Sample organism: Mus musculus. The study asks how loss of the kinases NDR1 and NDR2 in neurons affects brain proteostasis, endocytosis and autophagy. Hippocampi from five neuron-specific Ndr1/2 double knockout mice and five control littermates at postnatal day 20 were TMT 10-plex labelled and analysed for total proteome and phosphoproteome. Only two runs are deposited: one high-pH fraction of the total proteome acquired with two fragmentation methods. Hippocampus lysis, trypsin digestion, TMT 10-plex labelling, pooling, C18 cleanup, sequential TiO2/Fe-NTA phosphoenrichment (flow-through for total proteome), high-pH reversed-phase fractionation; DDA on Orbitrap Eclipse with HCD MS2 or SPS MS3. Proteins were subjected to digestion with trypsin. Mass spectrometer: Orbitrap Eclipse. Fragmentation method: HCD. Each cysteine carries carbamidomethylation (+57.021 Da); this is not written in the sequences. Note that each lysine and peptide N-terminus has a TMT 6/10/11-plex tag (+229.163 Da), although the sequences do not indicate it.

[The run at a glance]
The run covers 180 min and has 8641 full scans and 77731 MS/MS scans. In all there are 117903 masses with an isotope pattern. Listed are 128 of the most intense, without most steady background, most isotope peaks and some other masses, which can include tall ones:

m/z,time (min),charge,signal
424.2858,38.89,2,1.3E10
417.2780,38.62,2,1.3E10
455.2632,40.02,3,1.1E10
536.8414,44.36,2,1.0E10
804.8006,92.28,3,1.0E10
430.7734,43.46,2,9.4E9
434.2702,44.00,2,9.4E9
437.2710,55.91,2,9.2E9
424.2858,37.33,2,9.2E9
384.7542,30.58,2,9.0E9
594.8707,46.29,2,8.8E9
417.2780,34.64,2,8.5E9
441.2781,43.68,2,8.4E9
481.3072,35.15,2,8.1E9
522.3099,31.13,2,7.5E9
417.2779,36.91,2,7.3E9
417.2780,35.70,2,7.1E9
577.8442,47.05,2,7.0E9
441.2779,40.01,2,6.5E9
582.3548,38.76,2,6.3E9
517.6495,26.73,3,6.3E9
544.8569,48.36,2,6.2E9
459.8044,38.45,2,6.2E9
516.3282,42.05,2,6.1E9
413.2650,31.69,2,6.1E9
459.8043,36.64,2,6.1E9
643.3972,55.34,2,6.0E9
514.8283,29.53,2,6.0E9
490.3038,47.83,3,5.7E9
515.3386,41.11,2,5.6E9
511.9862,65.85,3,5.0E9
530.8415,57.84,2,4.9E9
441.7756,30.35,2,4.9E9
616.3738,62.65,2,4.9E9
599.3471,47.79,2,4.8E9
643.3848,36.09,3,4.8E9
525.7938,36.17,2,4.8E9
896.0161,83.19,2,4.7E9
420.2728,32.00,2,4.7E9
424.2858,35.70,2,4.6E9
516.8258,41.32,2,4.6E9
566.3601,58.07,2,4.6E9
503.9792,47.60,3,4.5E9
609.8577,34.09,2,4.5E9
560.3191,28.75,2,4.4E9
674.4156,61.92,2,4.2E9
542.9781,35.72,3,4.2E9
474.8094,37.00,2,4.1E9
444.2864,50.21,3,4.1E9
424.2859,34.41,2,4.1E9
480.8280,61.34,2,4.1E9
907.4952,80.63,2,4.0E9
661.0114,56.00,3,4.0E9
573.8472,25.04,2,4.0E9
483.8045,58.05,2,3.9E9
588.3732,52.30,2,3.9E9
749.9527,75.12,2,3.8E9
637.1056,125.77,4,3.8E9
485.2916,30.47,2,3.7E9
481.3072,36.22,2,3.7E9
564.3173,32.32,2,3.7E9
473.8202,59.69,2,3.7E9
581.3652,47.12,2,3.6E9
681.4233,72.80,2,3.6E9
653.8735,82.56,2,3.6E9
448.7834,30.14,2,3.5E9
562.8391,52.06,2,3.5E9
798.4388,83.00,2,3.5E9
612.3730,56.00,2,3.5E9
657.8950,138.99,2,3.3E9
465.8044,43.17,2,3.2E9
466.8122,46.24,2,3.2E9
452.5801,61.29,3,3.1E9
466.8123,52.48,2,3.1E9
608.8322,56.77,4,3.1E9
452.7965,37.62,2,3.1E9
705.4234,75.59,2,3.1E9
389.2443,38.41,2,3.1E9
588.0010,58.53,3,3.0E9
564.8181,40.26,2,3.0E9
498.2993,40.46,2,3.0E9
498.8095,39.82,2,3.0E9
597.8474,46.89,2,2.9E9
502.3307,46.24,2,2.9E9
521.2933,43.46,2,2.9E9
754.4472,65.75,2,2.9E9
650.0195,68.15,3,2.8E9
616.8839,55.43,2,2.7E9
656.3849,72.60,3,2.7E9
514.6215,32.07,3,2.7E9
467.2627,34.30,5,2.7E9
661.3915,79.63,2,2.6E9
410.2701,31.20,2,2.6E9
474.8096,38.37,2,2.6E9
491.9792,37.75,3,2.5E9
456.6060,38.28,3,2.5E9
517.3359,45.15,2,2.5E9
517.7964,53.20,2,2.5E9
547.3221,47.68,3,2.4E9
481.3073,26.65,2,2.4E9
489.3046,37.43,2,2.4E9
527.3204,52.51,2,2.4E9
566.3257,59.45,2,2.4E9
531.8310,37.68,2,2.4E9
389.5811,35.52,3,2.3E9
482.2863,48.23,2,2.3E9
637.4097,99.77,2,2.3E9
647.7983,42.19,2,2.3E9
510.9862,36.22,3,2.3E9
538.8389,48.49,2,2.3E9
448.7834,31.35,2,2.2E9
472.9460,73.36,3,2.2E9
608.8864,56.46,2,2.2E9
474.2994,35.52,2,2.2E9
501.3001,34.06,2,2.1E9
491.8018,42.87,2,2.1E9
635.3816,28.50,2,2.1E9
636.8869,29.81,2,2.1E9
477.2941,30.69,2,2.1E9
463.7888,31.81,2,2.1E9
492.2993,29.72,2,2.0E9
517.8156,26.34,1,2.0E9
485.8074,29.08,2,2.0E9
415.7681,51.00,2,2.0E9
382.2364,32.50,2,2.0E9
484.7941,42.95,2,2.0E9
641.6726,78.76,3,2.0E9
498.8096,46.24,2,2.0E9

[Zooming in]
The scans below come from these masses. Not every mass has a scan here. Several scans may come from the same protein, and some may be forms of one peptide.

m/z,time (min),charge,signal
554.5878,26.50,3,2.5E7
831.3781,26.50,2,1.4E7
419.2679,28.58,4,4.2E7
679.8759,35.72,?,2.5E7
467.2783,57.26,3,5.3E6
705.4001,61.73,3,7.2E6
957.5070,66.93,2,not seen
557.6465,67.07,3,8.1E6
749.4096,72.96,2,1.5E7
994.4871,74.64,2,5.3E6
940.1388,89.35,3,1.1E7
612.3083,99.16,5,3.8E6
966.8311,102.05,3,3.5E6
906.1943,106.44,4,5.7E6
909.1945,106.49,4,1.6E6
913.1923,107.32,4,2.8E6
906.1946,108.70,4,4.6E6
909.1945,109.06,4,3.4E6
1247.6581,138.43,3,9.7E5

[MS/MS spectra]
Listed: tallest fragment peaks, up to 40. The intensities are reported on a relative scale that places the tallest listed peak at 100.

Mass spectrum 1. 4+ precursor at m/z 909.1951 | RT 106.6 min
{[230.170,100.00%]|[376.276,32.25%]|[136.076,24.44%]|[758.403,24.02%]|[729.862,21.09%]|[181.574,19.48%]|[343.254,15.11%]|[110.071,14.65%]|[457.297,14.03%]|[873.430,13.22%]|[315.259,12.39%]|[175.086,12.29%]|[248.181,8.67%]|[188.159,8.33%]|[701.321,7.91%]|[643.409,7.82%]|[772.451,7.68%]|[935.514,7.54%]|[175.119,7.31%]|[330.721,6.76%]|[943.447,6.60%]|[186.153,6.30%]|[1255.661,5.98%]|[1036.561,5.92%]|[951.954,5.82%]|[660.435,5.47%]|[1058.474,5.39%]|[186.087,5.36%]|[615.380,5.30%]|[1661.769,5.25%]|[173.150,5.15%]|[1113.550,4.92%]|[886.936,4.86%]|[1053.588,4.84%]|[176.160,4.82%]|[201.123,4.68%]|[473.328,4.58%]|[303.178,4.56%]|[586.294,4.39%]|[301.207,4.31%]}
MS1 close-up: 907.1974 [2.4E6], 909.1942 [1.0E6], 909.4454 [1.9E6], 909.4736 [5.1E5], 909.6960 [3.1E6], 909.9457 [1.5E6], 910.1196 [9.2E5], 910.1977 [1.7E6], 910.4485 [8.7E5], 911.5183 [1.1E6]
Ions assigned:
* 376.276 = y1+ +K
* 660.435 = y3+ +QR
* 330.721 = y3++
* 1053.588 = y6+ +TYE
* 1255.661 = y7+ +W(+15.99)
* 343.254 = b1+ +L
* 457.297 = b2+ +N
* 758.403 = b4+ +WD
* 873.430 = b5+ +D
* 729.862 = b10++
* 951.954 = b14++
* 643.409 = y3-NH3+
* 772.451 = y4-NH3+
* 935.514 = y5-NH3+
* 1036.561 = y6-NH3+
* 1113.550 = b7-NH3+
* 943.447 = b14-NH3++
* 315.259 = a1+
* 615.380 = a3+
* 186.087 = int GQ
* 201.123 = int TV
* 136.076 = Imm-Y
* 230.170 = whole tag
Call: LNWDDRTVNDLEDSYGQQW(+15.99)TYEQRK
Posterior probability: 40%
Other possibilities: something else (confidence 60%)
Protein: Sodium/potassium-transporting ATPase subunit alpha-3 (Atp1a3, Q6PIC6), if the peptide is right

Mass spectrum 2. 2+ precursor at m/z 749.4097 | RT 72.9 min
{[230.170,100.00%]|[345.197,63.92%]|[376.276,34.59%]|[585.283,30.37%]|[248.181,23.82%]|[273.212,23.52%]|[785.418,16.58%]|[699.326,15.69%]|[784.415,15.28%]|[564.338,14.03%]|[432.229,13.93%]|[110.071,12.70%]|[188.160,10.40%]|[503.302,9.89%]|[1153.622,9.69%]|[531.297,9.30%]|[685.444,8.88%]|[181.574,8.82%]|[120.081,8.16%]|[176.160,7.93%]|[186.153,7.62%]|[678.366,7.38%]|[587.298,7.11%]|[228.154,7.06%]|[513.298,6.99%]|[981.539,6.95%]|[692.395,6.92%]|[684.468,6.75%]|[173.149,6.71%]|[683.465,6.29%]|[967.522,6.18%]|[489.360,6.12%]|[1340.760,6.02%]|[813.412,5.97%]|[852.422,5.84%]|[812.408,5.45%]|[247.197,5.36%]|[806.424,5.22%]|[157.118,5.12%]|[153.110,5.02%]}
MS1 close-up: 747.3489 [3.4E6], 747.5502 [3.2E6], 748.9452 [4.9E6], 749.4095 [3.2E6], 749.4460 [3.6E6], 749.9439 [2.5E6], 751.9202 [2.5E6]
Ions assigned:
* 376.276 = y1+ +K
* 564.338 = y3+ +GM
* 692.395 = y4+ +Q
* 967.522 = y6+ +FQ
* 1153.622 = y8+ +SV
* 345.197 = b1+ +N(+0.98)
* 432.229 = b2+ +S
* 531.297 = b3+ +V
* 678.366 = b4+ +F
* 806.424 = b5+ +Q
* 503.302 = a3+
* 120.081 = Imm-F
* 230.170 = whole tag
Call: N(+0.98)SVFQQGMK
Posterior probability: 99%
Other possibilities: -
Protein: Sodium/potassium-transporting ATPase subunit alpha-3 (Atp1a3, Q6PIC6) (or a close relative)

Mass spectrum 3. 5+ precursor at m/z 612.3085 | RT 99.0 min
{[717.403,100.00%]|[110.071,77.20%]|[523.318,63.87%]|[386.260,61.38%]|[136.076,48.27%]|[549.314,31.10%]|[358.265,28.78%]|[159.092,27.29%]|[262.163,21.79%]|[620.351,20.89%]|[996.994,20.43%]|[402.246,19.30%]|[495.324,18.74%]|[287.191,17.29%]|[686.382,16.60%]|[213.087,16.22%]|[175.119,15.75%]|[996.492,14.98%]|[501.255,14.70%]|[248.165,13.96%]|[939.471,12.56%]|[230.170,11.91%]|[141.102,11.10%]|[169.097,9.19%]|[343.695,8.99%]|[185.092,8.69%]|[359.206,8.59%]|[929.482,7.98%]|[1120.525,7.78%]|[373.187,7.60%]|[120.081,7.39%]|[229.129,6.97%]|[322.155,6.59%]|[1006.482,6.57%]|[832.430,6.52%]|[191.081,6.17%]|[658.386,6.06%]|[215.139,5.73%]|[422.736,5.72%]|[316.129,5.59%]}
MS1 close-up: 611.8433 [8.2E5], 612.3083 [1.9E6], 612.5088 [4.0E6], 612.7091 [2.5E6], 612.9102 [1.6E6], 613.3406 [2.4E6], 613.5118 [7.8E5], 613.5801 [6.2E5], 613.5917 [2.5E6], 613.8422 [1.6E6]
Ions assigned:
* 175.119 = y1+ +R
* 402.246 = y4+ +GVA
* 549.314 = y5+ +F
* 620.351 = y6+ +A
* 717.403 = y7+ +P
* 359.206 = y7++
* 832.430 = y8+ +D
* 929.482 = y9+ +P
* 287.191 = b1+ +G
* 386.260 = b2+ +V
* 523.318 = b3+ +H
* 262.163 = b3++
* 686.382 = b4+ +Y
* 343.695 = b4++
* 501.255 = b6++ +WE
* 939.471 = b13++
* 996.492 = b14++ +N
* 229.129 = y2-NH3+
* 358.265 = a2+
* 495.324 = a3+
* 658.386 = a4+
* 141.102 = int PA-CO
* 169.097 = int PA
* 185.092 = int PD-CO
* 213.087 = int PD
* 215.139 = int LT
* 316.129 = int WE
* 373.187 = int PAFG
* 110.071 = Imm-H
* 120.081 = Imm-F
* 136.076 = Imm-Y
* 159.092 = Imm-W
* 230.170 = whole tag
* 996.994 = b14++ 13C
Call: GVHYWELTIDRYDNHPDPAFGVAR
Posterior probability: 99%
Other possibilities: -
Protein: E3 ubiquitin-protein ligase TRIM9 (Trim9, Q8C7M3)

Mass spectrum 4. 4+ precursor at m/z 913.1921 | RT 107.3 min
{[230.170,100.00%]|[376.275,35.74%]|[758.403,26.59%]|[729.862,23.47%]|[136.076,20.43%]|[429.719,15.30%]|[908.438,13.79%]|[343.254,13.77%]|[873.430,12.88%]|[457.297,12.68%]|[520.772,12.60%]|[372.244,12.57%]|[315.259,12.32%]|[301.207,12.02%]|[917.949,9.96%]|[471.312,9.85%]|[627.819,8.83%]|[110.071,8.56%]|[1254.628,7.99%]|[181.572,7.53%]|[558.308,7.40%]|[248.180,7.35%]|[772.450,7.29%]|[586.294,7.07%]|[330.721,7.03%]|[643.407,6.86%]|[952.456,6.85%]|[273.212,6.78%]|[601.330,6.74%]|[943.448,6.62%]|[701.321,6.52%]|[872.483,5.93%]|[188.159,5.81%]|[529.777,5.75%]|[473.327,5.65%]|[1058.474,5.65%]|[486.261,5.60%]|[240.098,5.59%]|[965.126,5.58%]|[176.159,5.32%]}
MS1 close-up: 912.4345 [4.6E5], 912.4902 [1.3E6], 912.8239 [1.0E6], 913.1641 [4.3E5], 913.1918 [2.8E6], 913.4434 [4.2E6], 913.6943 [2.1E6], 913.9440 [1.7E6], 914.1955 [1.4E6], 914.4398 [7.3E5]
Ions assigned:
* 376.275 = y1+ +K
* 330.721 = y3++ +QR
* 917.949 = y12++
* 343.254 = b1+ +L
* 457.297 = b2+ +N
* 758.403 = b4+ +WD
* 873.430 = b5+ +D
* 729.862 = b10++
* 908.438 = b13++ +LED
* 643.407 = y3-NH3+
* 772.450 = y4-NH3+
* 1254.628 = y7-NH3+
* 627.819 = y7-NH3++
* 943.448 = b14-NH3++
* 315.259 = a1+
* 136.076 = Imm-Y
* 230.170 = whole tag
Call: LNWDDRTVNDLEDSYGQQW(+31.99)TYEQRK
Posterior probability: 35%
Other possibilities: something else (confidence 65%)
Protein: Sodium/potassium-transporting ATPase subunit alpha-3 (Atp1a3, Q6PIC6), if the peptide is right

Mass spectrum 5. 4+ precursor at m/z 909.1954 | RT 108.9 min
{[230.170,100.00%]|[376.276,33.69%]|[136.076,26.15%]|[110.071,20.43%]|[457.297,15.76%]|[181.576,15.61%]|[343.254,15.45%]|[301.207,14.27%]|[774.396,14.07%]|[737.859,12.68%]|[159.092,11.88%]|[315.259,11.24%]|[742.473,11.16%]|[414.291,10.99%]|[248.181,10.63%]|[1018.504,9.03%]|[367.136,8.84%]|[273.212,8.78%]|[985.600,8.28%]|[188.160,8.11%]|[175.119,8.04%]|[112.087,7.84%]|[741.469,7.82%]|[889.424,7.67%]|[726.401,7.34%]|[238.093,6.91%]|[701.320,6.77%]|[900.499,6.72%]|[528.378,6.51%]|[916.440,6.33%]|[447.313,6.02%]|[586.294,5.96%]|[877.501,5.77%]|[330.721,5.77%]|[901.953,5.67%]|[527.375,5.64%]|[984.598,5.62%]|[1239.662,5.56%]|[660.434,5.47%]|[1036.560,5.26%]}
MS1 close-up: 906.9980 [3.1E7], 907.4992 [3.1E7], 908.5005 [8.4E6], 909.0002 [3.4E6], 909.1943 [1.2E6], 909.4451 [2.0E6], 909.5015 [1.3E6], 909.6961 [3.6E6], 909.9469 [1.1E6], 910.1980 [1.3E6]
Ions assigned:
* 376.276 = y1+ +K
* 660.434 = y3+ +QR
* 330.721 = y3++
* 1239.662 = y7+
* 901.953 = y12++
* 343.254 = b1+ +L
* 457.297 = b2+ +N
* 774.396 = b4+ +W(+15.99)D
* 889.424 = b5+ +D
* 737.859 = b10++
* 916.440 = b13++ +LED
* 1036.560 = y6-NH3+
* 315.259 = a1+
* 112.087 = Imm-R-NH3
* 136.076 = Imm-Y
* 159.092 = Imm-W
* 230.170 = whole tag
Call: LNW(+15.99)DDRTVNDLEDSYGQQWTYEQRK
Posterior probability: 40%
Other possibilities: something else (confidence 60%)
Protein: Sodium/potassium-transporting ATPase subunit alpha-3 (Atp1a3, Q6PIC6), if the peptide is right

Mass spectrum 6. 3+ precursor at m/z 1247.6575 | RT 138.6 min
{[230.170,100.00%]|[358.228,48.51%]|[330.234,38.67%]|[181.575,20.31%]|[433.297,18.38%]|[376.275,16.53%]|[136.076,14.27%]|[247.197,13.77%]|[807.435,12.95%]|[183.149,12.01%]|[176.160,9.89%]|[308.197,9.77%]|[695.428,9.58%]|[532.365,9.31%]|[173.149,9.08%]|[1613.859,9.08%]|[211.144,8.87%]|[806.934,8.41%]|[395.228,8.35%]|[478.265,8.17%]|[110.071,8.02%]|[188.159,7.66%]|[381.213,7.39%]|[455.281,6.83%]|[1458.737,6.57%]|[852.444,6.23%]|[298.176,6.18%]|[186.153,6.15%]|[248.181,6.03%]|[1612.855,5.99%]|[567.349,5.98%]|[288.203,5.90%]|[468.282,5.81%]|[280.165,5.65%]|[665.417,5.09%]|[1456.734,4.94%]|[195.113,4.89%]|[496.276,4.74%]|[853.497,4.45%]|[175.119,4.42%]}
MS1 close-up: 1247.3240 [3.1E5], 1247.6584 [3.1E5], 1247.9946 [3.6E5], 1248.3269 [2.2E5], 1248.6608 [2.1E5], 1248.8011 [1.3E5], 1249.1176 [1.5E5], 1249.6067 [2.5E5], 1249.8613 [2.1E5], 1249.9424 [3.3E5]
Ions assigned:
* 376.275 = y1+ +K
* 433.297 = y2+ +G
* 532.365 = y3+ +V
* 695.428 = y4+ +Y
* 1612.855 = y13+
* 806.934 = y13++
* 358.228 = b1+ +Q
* 455.281 = b2+ +P
* 665.417 = b4+ +PL
* 853.497 = b6+ +ST
* 330.234 = a1+
* 280.165 = int PLS-H2O
* 298.176 = int PLS
* 308.197 = int PPL
* 395.228 = int PPLS
* 496.276 = int PPLST
* 136.076 = Imm-Y
* 230.170 = whole tag
* 807.435 = y13++ 13C
* 1613.859 = y13+ 13C
Call: QPPLSTVAADGYILELDDGSGGQFREVYVGK via the M+1 peak
Posterior probability: 90%
Other possibilities: -
Protein: E3 ubiquitin-protein ligase TRIM9 (Trim9, Q8C7M3)

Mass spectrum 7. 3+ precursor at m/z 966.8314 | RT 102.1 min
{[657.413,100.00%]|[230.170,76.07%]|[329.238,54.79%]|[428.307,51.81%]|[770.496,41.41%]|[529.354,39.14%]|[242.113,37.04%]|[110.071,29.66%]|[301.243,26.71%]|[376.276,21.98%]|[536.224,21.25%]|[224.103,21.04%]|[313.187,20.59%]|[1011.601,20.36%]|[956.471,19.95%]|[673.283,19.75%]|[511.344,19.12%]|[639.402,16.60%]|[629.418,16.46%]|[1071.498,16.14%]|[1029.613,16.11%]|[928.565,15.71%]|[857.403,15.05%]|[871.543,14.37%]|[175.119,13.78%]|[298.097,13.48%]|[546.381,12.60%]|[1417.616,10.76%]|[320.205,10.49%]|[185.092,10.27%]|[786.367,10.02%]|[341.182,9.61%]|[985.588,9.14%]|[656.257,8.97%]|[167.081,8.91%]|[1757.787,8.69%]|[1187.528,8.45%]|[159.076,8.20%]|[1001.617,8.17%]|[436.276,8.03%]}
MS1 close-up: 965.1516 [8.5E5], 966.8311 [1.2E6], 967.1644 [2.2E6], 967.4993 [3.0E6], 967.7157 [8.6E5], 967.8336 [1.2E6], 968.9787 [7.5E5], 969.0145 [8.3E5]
Ions assigned:
* 175.119 = y1+ +R
* 536.224 = y4+ +CNS
* 673.283 = y5+ +H
* 786.367 = y6+ +L
* 857.403 = y7+ +A
* 956.471 = y8+ +V
* 1071.498 = y9+ +D
* 329.238 = b1+ +V
* 428.307 = b2+ +V
* 529.354 = b3+ +T
* 657.413 = b4+ +Q
* 770.496 = b5+ +L
* 871.543 = b6+ +T
* 928.565 = b7+ +G
* 1029.613 = b8+ +T
* 656.257 = y5-NH3+
* 511.344 = b3-H2O+
* 639.402 = b4-H2O+
* 1011.601 = b8-H2O+
* 301.243 = a1+
* 629.418 = a4+
* 1001.617 = a8+
* 159.076 = int TG
* 167.081 = int PS-H2O
* 185.092 = int PS
* 224.103 = int PSG-H2O
* 242.113 = int PSG
* 298.097 = int HC
* 341.182 = int PSGV
* 110.071 = Imm-H
* 230.170 = whole tag
Call: VVTQLTGTLPSGVTEDDVALHCNSR
Posterior probability: 99%
Other possibilities: -
Protein: BCAS3 microtubule associated cell migration factor (Bcas3, Q8CCN5)

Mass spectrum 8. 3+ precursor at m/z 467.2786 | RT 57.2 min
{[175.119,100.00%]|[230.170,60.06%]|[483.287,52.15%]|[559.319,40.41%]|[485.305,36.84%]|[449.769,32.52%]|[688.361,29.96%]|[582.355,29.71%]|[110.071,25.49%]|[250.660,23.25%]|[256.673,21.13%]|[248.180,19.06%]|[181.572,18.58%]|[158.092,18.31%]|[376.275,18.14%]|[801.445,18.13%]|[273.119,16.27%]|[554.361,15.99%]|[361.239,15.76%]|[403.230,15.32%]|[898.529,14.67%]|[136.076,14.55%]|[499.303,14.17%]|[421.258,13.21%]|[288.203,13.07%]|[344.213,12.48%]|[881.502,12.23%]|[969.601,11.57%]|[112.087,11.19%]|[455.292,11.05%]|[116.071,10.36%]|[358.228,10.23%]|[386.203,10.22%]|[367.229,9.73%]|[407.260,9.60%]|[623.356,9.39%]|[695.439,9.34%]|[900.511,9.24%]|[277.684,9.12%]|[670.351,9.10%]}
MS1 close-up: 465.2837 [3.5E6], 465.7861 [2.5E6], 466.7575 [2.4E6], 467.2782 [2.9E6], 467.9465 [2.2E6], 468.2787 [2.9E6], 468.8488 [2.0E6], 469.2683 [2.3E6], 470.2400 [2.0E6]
Ions assigned:
* 175.119 = y1+ +R
* 403.230 = y3+ +ID
* 559.319 = y5+ +GV
* 688.361 = y6+ +E
* 801.445 = y7+ +L
* 900.511 = y8+ +V
* 344.213 = b1+ +N
* 250.660 = b2++ +R
* 421.258 = b5++ +VLE
* 898.529 = b6+ +G
* 449.769 = b6++
* 499.303 = b7++ +V
* 158.092 = y1-NH3+
* 273.119 = y2-NH3+
* 386.203 = y3-NH3+
* 670.351 = y6-H2O+
* 483.287 = b2-NH3+
* 582.355 = b3-NH3+
* 695.439 = b4-NH3+
* 881.502 = b6-NH3+
* 112.087 = Imm-R-NH3
* 230.170 = whole tag
Call: NRVLEGVIDR
Posterior probability: 99%
Other possibilities: -
Protein: E3 ubiquitin-protein ligase TRIM9 (Trim9, Q8C7M3)

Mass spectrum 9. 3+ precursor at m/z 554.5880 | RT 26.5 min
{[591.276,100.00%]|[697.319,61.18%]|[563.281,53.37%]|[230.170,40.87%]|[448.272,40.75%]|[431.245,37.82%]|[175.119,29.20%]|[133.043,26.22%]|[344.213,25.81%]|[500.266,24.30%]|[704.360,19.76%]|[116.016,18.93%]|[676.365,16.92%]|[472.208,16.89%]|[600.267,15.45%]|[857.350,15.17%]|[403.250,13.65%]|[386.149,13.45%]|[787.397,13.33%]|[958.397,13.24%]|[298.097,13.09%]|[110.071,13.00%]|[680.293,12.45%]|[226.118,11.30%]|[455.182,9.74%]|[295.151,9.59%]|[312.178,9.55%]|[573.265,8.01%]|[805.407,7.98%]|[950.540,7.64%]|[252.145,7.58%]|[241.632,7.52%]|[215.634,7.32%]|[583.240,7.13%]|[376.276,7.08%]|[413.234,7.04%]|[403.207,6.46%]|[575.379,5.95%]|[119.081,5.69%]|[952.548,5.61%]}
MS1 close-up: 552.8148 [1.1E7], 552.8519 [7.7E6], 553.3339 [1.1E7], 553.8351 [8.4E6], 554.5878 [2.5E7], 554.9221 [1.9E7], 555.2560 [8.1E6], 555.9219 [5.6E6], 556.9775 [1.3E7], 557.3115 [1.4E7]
Ions assigned:
* 175.119 = y1+ +R
* 312.178 = y2+ +H
* 472.208 = y3+ +C
* 600.267 = y4+ +Q
* 697.319 = y5+ +P
* 857.350 = y6+ +C
* 958.397 = y7+ +T
* 344.213 = b1+ +N
* 431.245 = b2+ +S
* 591.276 = b3+ +C
* 704.360 = b4+ +I
* 805.407 = b5+ +T
* 295.151 = y2-NH3+
* 455.182 = y3-NH3+
* 583.240 = y4-NH3+
* 680.293 = y5-NH3+
* 413.234 = b2-H2O+
* 573.265 = b3-H2O+
* 787.397 = b5-H2O+
* 403.250 = a2+
* 563.281 = a3+
* 676.365 = a4+
* 226.118 = int PQ
* 298.097 = int CH
* 386.149 = int CPQ
* 110.071 = Imm-H
* 133.043 = Imm-C(cam)
* 230.170 = whole tag
Call: NSCITCPQCHR
Posterior probability: 99%
Other possibilities: -
Protein: E3 ubiquitin-protein ligase TRIM9 (Trim9, Q8C7M3)

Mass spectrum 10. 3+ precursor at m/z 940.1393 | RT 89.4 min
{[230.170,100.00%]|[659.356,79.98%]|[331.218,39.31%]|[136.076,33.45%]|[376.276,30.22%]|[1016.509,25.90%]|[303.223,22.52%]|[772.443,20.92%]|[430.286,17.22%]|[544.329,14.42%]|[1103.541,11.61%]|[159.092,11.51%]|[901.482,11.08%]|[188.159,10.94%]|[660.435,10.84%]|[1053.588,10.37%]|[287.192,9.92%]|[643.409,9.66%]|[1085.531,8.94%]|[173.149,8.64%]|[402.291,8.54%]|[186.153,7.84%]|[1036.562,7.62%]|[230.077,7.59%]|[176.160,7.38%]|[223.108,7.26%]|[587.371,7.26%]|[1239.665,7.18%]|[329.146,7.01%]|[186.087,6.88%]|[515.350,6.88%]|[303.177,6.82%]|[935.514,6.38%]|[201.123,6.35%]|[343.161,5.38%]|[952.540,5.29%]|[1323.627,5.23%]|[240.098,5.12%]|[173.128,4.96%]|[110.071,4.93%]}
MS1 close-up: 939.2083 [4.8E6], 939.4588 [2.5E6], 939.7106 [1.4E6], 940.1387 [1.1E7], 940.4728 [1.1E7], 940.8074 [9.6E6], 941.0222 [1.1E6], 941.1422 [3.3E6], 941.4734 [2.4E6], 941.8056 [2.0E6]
Ions assigned:
* 376.276 = y1+ +K
* 660.435 = y3+ +QR
* 952.540 = y5+ +YE
* 1053.588 = y6+ +T
* 1239.665 = y7+ +W
* 331.218 = b1+ +T
* 430.286 = b2+ +V
* 544.329 = b3+ +N
* 659.356 = b4+ +D
* 772.443 = b5+ +L
* 901.482 = b6+ +E
* 1016.509 = b7+ +D
* 1103.541 = b8+ +S
* 1323.627 = b10+ +YG
* 515.350 = y2-NH3+
* 643.409 = y3-NH3+
* 935.514 = y5-NH3+
* 1036.562 = y6-NH3+
* 1085.531 = b8-H2O+
* 303.223 = a1+
* 402.291 = a2+
* 186.087 = int GQ
* 230.077 = int ND
* 329.146 = int VND
* 343.161 = int NDL
* 136.076 = Imm-Y
* 159.092 = Imm-W
* 230.170 = whole tag
Call: TVNDLEDSYGQQWTYEQRK
Posterior probability: 99%
Other possibilities: -
Protein: Sodium/potassium-transporting ATPase subunit alpha-3 (Atp1a3, Q6PIC6)

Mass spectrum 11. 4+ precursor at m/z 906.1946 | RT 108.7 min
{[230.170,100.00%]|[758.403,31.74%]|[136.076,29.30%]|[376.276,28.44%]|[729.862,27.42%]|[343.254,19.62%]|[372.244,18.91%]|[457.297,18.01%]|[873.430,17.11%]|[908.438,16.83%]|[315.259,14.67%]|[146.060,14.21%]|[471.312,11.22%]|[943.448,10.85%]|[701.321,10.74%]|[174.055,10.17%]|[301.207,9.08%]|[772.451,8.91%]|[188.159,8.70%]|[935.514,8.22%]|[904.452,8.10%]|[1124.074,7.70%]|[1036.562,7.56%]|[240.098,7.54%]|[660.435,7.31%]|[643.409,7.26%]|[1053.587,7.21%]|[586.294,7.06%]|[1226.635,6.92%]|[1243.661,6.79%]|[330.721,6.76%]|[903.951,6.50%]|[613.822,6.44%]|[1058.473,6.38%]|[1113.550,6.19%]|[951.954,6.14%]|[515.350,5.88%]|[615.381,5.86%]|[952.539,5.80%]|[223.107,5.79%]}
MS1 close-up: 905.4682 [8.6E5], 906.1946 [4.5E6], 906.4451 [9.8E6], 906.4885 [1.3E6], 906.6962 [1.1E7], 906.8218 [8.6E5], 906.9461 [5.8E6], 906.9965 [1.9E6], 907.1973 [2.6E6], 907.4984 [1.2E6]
Relative to scan 10, this peptide measures about 803.35 Da heavier. Recurring here: scan 10's y1+, y3+, y5+ and y6+.
Ions assigned:
* 376.276 = y1+ +K
* 660.435 = y3+ +QR
* 330.721 = y3++
* 952.539 = y5+ +YE
* 1053.587 = y6+ +T
* 1243.661 = y7+ +W(+3.99)
* 903.951 = y12++
* 343.254 = b1+ +L
* 457.297 = b2+ +N
* 758.403 = b4+ +WD
* 873.430 = b5+ +D
* 729.862 = b10++
* 908.438 = b13++ +LED
* 951.954 = b14++ +S
* 515.350 = y2-NH3+
* 643.409 = y3-NH3+
* 772.451 = y4-NH3+
* 935.514 = y5-NH3+
* 1036.562 = y6-NH3+
* 1226.635 = y7-NH3+
* 613.822 = y7-NH3++
* 1113.550 = b7-NH3+
* 943.448 = b14-NH3++
* 315.259 = a1+
* 615.381 = a3+
* 136.076 = Imm-Y
* 230.170 = whole tag
* 904.452 = y12++ 13C
Call: LNWDDRTVNDLEDSYGQQW(+3.99)TYEQRK
Posterior probability: 90%
Other possibilities: -
Protein: Sodium/potassium-transporting ATPase subunit alpha-3 (Atp1a3, Q6PIC6)

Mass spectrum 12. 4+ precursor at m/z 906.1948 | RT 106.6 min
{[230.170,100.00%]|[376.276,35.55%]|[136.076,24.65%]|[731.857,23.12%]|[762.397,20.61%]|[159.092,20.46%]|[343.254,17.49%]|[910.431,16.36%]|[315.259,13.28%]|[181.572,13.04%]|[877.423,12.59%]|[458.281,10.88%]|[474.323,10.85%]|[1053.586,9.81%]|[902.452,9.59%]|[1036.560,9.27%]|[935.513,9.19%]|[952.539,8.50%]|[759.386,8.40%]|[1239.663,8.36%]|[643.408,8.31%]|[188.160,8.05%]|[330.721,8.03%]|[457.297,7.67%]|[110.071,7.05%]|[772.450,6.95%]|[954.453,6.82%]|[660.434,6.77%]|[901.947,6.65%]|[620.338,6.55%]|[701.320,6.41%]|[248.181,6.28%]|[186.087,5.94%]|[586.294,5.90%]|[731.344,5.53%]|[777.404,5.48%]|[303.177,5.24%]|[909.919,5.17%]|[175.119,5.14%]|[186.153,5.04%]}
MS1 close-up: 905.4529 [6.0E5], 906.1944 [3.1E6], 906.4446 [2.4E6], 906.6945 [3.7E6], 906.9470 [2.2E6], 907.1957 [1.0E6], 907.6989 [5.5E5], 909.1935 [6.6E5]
Ions assigned:
* 376.276 = y1+ +K
* 660.434 = y3+ +QR
* 330.721 = y3++
* 952.539 = y5+ +YE
* 1053.586 = y6+ +T
* 1239.663 = y7+ +W
* 620.338 = y7++
* 901.947 = y12++
* 343.254 = b1+ +L
* 457.297 = b2+ +N
* 762.397 = b4+ +W(+3.99)D
* 877.423 = b5+ +D
* 731.857 = b10++
* 910.431 = b13++ +LED
* 643.408 = y3-NH3+
* 772.450 = y4-NH3+
* 935.513 = y5-NH3+
* 1036.560 = y6-NH3+
* 315.259 = a1+
* 186.087 = int GQ
* 136.076 = Imm-Y
* 159.092 = Imm-W
* 230.170 = whole tag
* 902.452 = y12++ 13C
Call: LNW(+3.99)DDRTVNDLEDSYGQQWTYEQRK
Posterior probability: 40%
Other possibilities: something else (confidence 60%)
Protein: Sodium/potassium-transporting ATPase subunit alpha-3 (Atp1a3, Q6PIC6), if the peptide is right

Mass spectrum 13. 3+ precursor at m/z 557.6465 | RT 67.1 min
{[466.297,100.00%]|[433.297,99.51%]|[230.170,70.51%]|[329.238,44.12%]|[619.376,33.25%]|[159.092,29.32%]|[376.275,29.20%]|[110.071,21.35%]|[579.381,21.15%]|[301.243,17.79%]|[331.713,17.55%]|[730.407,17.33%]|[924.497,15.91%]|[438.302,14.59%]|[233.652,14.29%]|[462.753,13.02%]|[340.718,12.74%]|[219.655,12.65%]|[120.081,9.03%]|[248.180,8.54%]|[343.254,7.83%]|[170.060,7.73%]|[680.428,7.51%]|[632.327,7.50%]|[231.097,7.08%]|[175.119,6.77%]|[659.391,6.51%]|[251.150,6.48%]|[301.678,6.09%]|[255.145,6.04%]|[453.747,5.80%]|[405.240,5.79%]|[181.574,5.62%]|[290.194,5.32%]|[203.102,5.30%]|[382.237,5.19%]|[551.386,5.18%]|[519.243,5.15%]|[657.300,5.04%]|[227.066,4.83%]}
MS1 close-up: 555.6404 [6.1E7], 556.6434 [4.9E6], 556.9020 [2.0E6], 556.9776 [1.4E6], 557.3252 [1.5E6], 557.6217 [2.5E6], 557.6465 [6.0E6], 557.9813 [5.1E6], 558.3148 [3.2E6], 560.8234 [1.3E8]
Ions assigned:
* 376.275 = y1+ +K
* 433.297 = y2+ +G
* 619.376 = y3+ +W
* 329.238 = b1+ +V
* 466.297 = b2+ +H
* 233.652 = b2++
* 579.381 = b3+ +L
* 290.194 = b3++
* 680.428 = b4+ +T
* 340.718 = b4++
* 405.240 = b5++ +E
* 924.497 = b6+ +D
* 462.753 = b6++
* 301.678 = y3-NH3++
* 730.407 = y4-NH3+
* 331.713 = b4-H2O++
* 453.747 = b6-H2O++
* 301.243 = a1+
* 438.302 = a2+
* 551.386 = a3+
* 203.102 = int TE-CO
* 231.097 = int TE
* 251.150 = int HL
* 110.071 = Imm-H
* 159.092 = Imm-W
* 230.170 = whole tag
Call: VHLTEDQWGK
Posterior probability: 99%
Other possibilities: -
Protein: E3 ubiquitin-protein ligase TRIM9 (Trim9, Q8C7M3)

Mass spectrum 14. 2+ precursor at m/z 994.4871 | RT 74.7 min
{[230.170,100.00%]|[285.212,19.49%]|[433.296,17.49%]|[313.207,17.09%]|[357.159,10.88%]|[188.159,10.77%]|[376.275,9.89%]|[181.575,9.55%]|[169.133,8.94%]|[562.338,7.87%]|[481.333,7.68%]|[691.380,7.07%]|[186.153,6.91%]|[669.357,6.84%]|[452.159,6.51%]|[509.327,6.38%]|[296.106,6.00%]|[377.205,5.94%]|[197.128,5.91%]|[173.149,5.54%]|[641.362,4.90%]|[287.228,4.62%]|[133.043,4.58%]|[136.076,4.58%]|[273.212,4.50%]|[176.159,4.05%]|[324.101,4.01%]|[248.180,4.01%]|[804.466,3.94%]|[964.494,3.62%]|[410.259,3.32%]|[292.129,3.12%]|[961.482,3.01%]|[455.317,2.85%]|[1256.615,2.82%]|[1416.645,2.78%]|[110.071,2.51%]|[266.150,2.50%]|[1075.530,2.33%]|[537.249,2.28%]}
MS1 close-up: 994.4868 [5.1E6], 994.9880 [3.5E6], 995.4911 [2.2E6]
Ions assigned:
* 376.275 = y1+ +K
* 433.296 = y2+ +G
* 562.338 = y3+ +E
* 691.380 = y4+ +E
* 804.466 = y5+ +L
* 964.494 = y6+ +C
* 377.205 = b1+ +M(+15.99)
* 1075.530 = y7-NH3+
* 410.259 = b2-CH4SO+
* 509.327 = b3-CH4SO+
* 669.357 = b4-CH4SO+
* 133.043 = Imm-C(cam)
* 136.076 = Imm-Y
* 230.170 = whole tag
Call: M(+15.99)PVCYQCLEEGK
Posterior probability: 99%
Other possibilities: -
Protein: E3 ubiquitin-protein ligase TRIM9 (Trim9, Q8C7M3)

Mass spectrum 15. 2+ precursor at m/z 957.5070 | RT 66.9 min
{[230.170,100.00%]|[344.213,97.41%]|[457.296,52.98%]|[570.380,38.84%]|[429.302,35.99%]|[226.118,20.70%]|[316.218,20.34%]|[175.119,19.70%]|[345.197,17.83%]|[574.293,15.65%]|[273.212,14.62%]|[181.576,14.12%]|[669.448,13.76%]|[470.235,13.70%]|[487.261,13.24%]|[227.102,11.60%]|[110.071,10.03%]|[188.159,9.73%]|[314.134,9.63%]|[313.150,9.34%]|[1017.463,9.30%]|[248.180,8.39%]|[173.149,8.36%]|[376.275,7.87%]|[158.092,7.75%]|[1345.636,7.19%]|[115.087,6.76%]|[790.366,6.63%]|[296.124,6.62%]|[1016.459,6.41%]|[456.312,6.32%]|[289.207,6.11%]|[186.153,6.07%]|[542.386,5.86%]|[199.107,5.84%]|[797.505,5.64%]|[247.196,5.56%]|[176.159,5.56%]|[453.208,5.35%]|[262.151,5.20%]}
Ions assigned:
* 175.119 = y1+ +R
* 262.151 = y2+ +S
* 487.261 = y4+ +PQ
* 574.293 = y5+ +S
* 790.366 = y7+ +SE
* 1016.459 = y9+ +PE
* 344.213 = b1+ +N
* 457.296 = b2+ +I
* 570.380 = b3+ +L
* 669.448 = b4+ +V
* 797.505 = b5+ +Q
* 158.092 = y1-NH3+
* 470.235 = y4-NH3+
* 316.218 = a1+
* 429.302 = a2+
* 542.386 = a3+
* 199.107 = int TP
* 226.118 = int PQ
* 227.102 = int PE
* 296.124 = int PES-H2O
* 313.150 = int SPQ
* 314.134 = int PES
* 230.170 = whole tag
Call: NILVQTPESESPQSR
Posterior probability: 99%
Other possibilities: -
Protein: E3 ubiquitin-protein ligase TRIM9 (Trim9, Q8C7M3)

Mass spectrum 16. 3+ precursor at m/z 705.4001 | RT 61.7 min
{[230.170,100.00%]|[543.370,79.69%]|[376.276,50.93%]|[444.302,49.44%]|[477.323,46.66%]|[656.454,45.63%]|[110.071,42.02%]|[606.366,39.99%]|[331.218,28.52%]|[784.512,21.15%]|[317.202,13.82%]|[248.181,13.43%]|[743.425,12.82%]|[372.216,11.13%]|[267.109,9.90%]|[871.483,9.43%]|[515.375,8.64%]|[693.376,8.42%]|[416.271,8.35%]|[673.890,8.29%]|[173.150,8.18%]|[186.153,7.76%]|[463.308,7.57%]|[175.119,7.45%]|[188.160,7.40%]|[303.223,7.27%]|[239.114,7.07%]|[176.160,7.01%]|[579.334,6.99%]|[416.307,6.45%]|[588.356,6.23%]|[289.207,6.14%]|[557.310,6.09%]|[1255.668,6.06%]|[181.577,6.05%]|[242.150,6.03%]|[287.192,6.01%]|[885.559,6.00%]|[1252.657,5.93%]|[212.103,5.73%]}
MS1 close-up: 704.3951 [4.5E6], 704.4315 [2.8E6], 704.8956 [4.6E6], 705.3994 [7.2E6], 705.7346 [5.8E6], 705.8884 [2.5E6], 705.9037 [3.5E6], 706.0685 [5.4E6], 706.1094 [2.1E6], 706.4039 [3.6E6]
Ions assigned:
* 376.276 = y1+ +K
* 477.323 = y2+ +T
* 606.366 = y3+ +E
* 743.425 = y4+ +H
* 372.216 = y4++
* 871.483 = y6+ +GA
* 331.218 = b1+ +T
* 444.302 = b2+ +L
* 543.370 = b3+ +V
* 656.454 = b4+ +L
* 784.512 = b5+ +Q
* 885.559 = b6+ +T
* 588.356 = y3-H2O+
* 303.223 = a1+
* 416.307 = a2+
* 515.375 = a3+
* 239.114 = int HE-CO
* 242.150 = int LQ
* 267.109 = int HE
* 110.071 = Imm-H
* 230.170 = whole tag
Call: TLVLQTSEAAGAHETK
Posterior probability: 99%
Other possibilities: -
Protein: E3 ubiquitin-protein ligase TRIM9 (Trim9, Q8C7M3)

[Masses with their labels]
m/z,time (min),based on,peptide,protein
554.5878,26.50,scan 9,NSCITCPQCHR,Trim9
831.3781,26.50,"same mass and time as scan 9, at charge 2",NSCITCPQCHR,Trim9
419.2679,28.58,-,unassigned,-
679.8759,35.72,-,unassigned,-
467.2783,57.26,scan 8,NRVLEGVIDR,Trim9
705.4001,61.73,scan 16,TLVLQTSEAAGAHETK,Trim9
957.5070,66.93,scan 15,NILVQTPESESPQSR,Trim9
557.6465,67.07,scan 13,VHLTEDQWGK,Trim9
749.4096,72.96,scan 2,N(+0.98)SVFQQGMK,Atp1a3 (or a close relative)
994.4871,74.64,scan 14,M(+15.99)PVCYQCLEEGK,Trim9
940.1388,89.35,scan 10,TVNDLEDSYGQQWTYEQRK,Atp1a3
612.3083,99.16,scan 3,GVHYWELTIDRYDNHPDPAFGVAR,Trim9
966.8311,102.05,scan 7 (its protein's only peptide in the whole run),VVTQLTGTLPSGVTEDDVALHCNSR,Bcas3 (rests on one peptide)
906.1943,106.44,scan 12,LNW(+3.99)DDRTVNDLEDSYGQQWTYEQRK (only a guess),"Atp1a3, if the peptide is right"
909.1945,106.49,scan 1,LNWDDRTVNDLEDSYGQQW(+15.99)TYEQRK (only a guess),"Atp1a3, if the peptide is right"
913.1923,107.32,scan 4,LNWDDRTVNDLEDSYGQQW(+31.99)TYEQRK (only a guess),"Atp1a3, if the peptide is right"
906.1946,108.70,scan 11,LNWDDRTVNDLEDSYGQQW(+3.99)TYEQRK,Atp1a3
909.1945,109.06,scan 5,LNW(+15.99)DDRTVNDLEDSYGQQWTYEQRK (only a guess),"Atp1a3, if the peptide is right"
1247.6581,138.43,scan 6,QPPLSTVAADGYILELDDGSGGQFREVYVGK via the M+1 peak,Trim9

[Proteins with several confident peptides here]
- Scans 2, 10 and 11: 3 peptides of Sodium/potassium-transporting ATPase subunit alpha-3 (Atp1a3, Q6PIC6). These scans cover residues 878-902 and 932-940 of its 1013 residues. 1 of the peptides could also come from a close relative. Scans 1, 4, 5 and 12 may belong here too.
- Scans 3, 6, 8, 9, 13, 14, 15 and 16: 8 peptides of E3 ubiquitin-protein ligase TRIM9 (Trim9, Q8C7M3). These scans cover residues 36-50, 123-133, 148-157, 246-257, 393-402, 464-494, 527-542 and 673-696 of its 817 residues.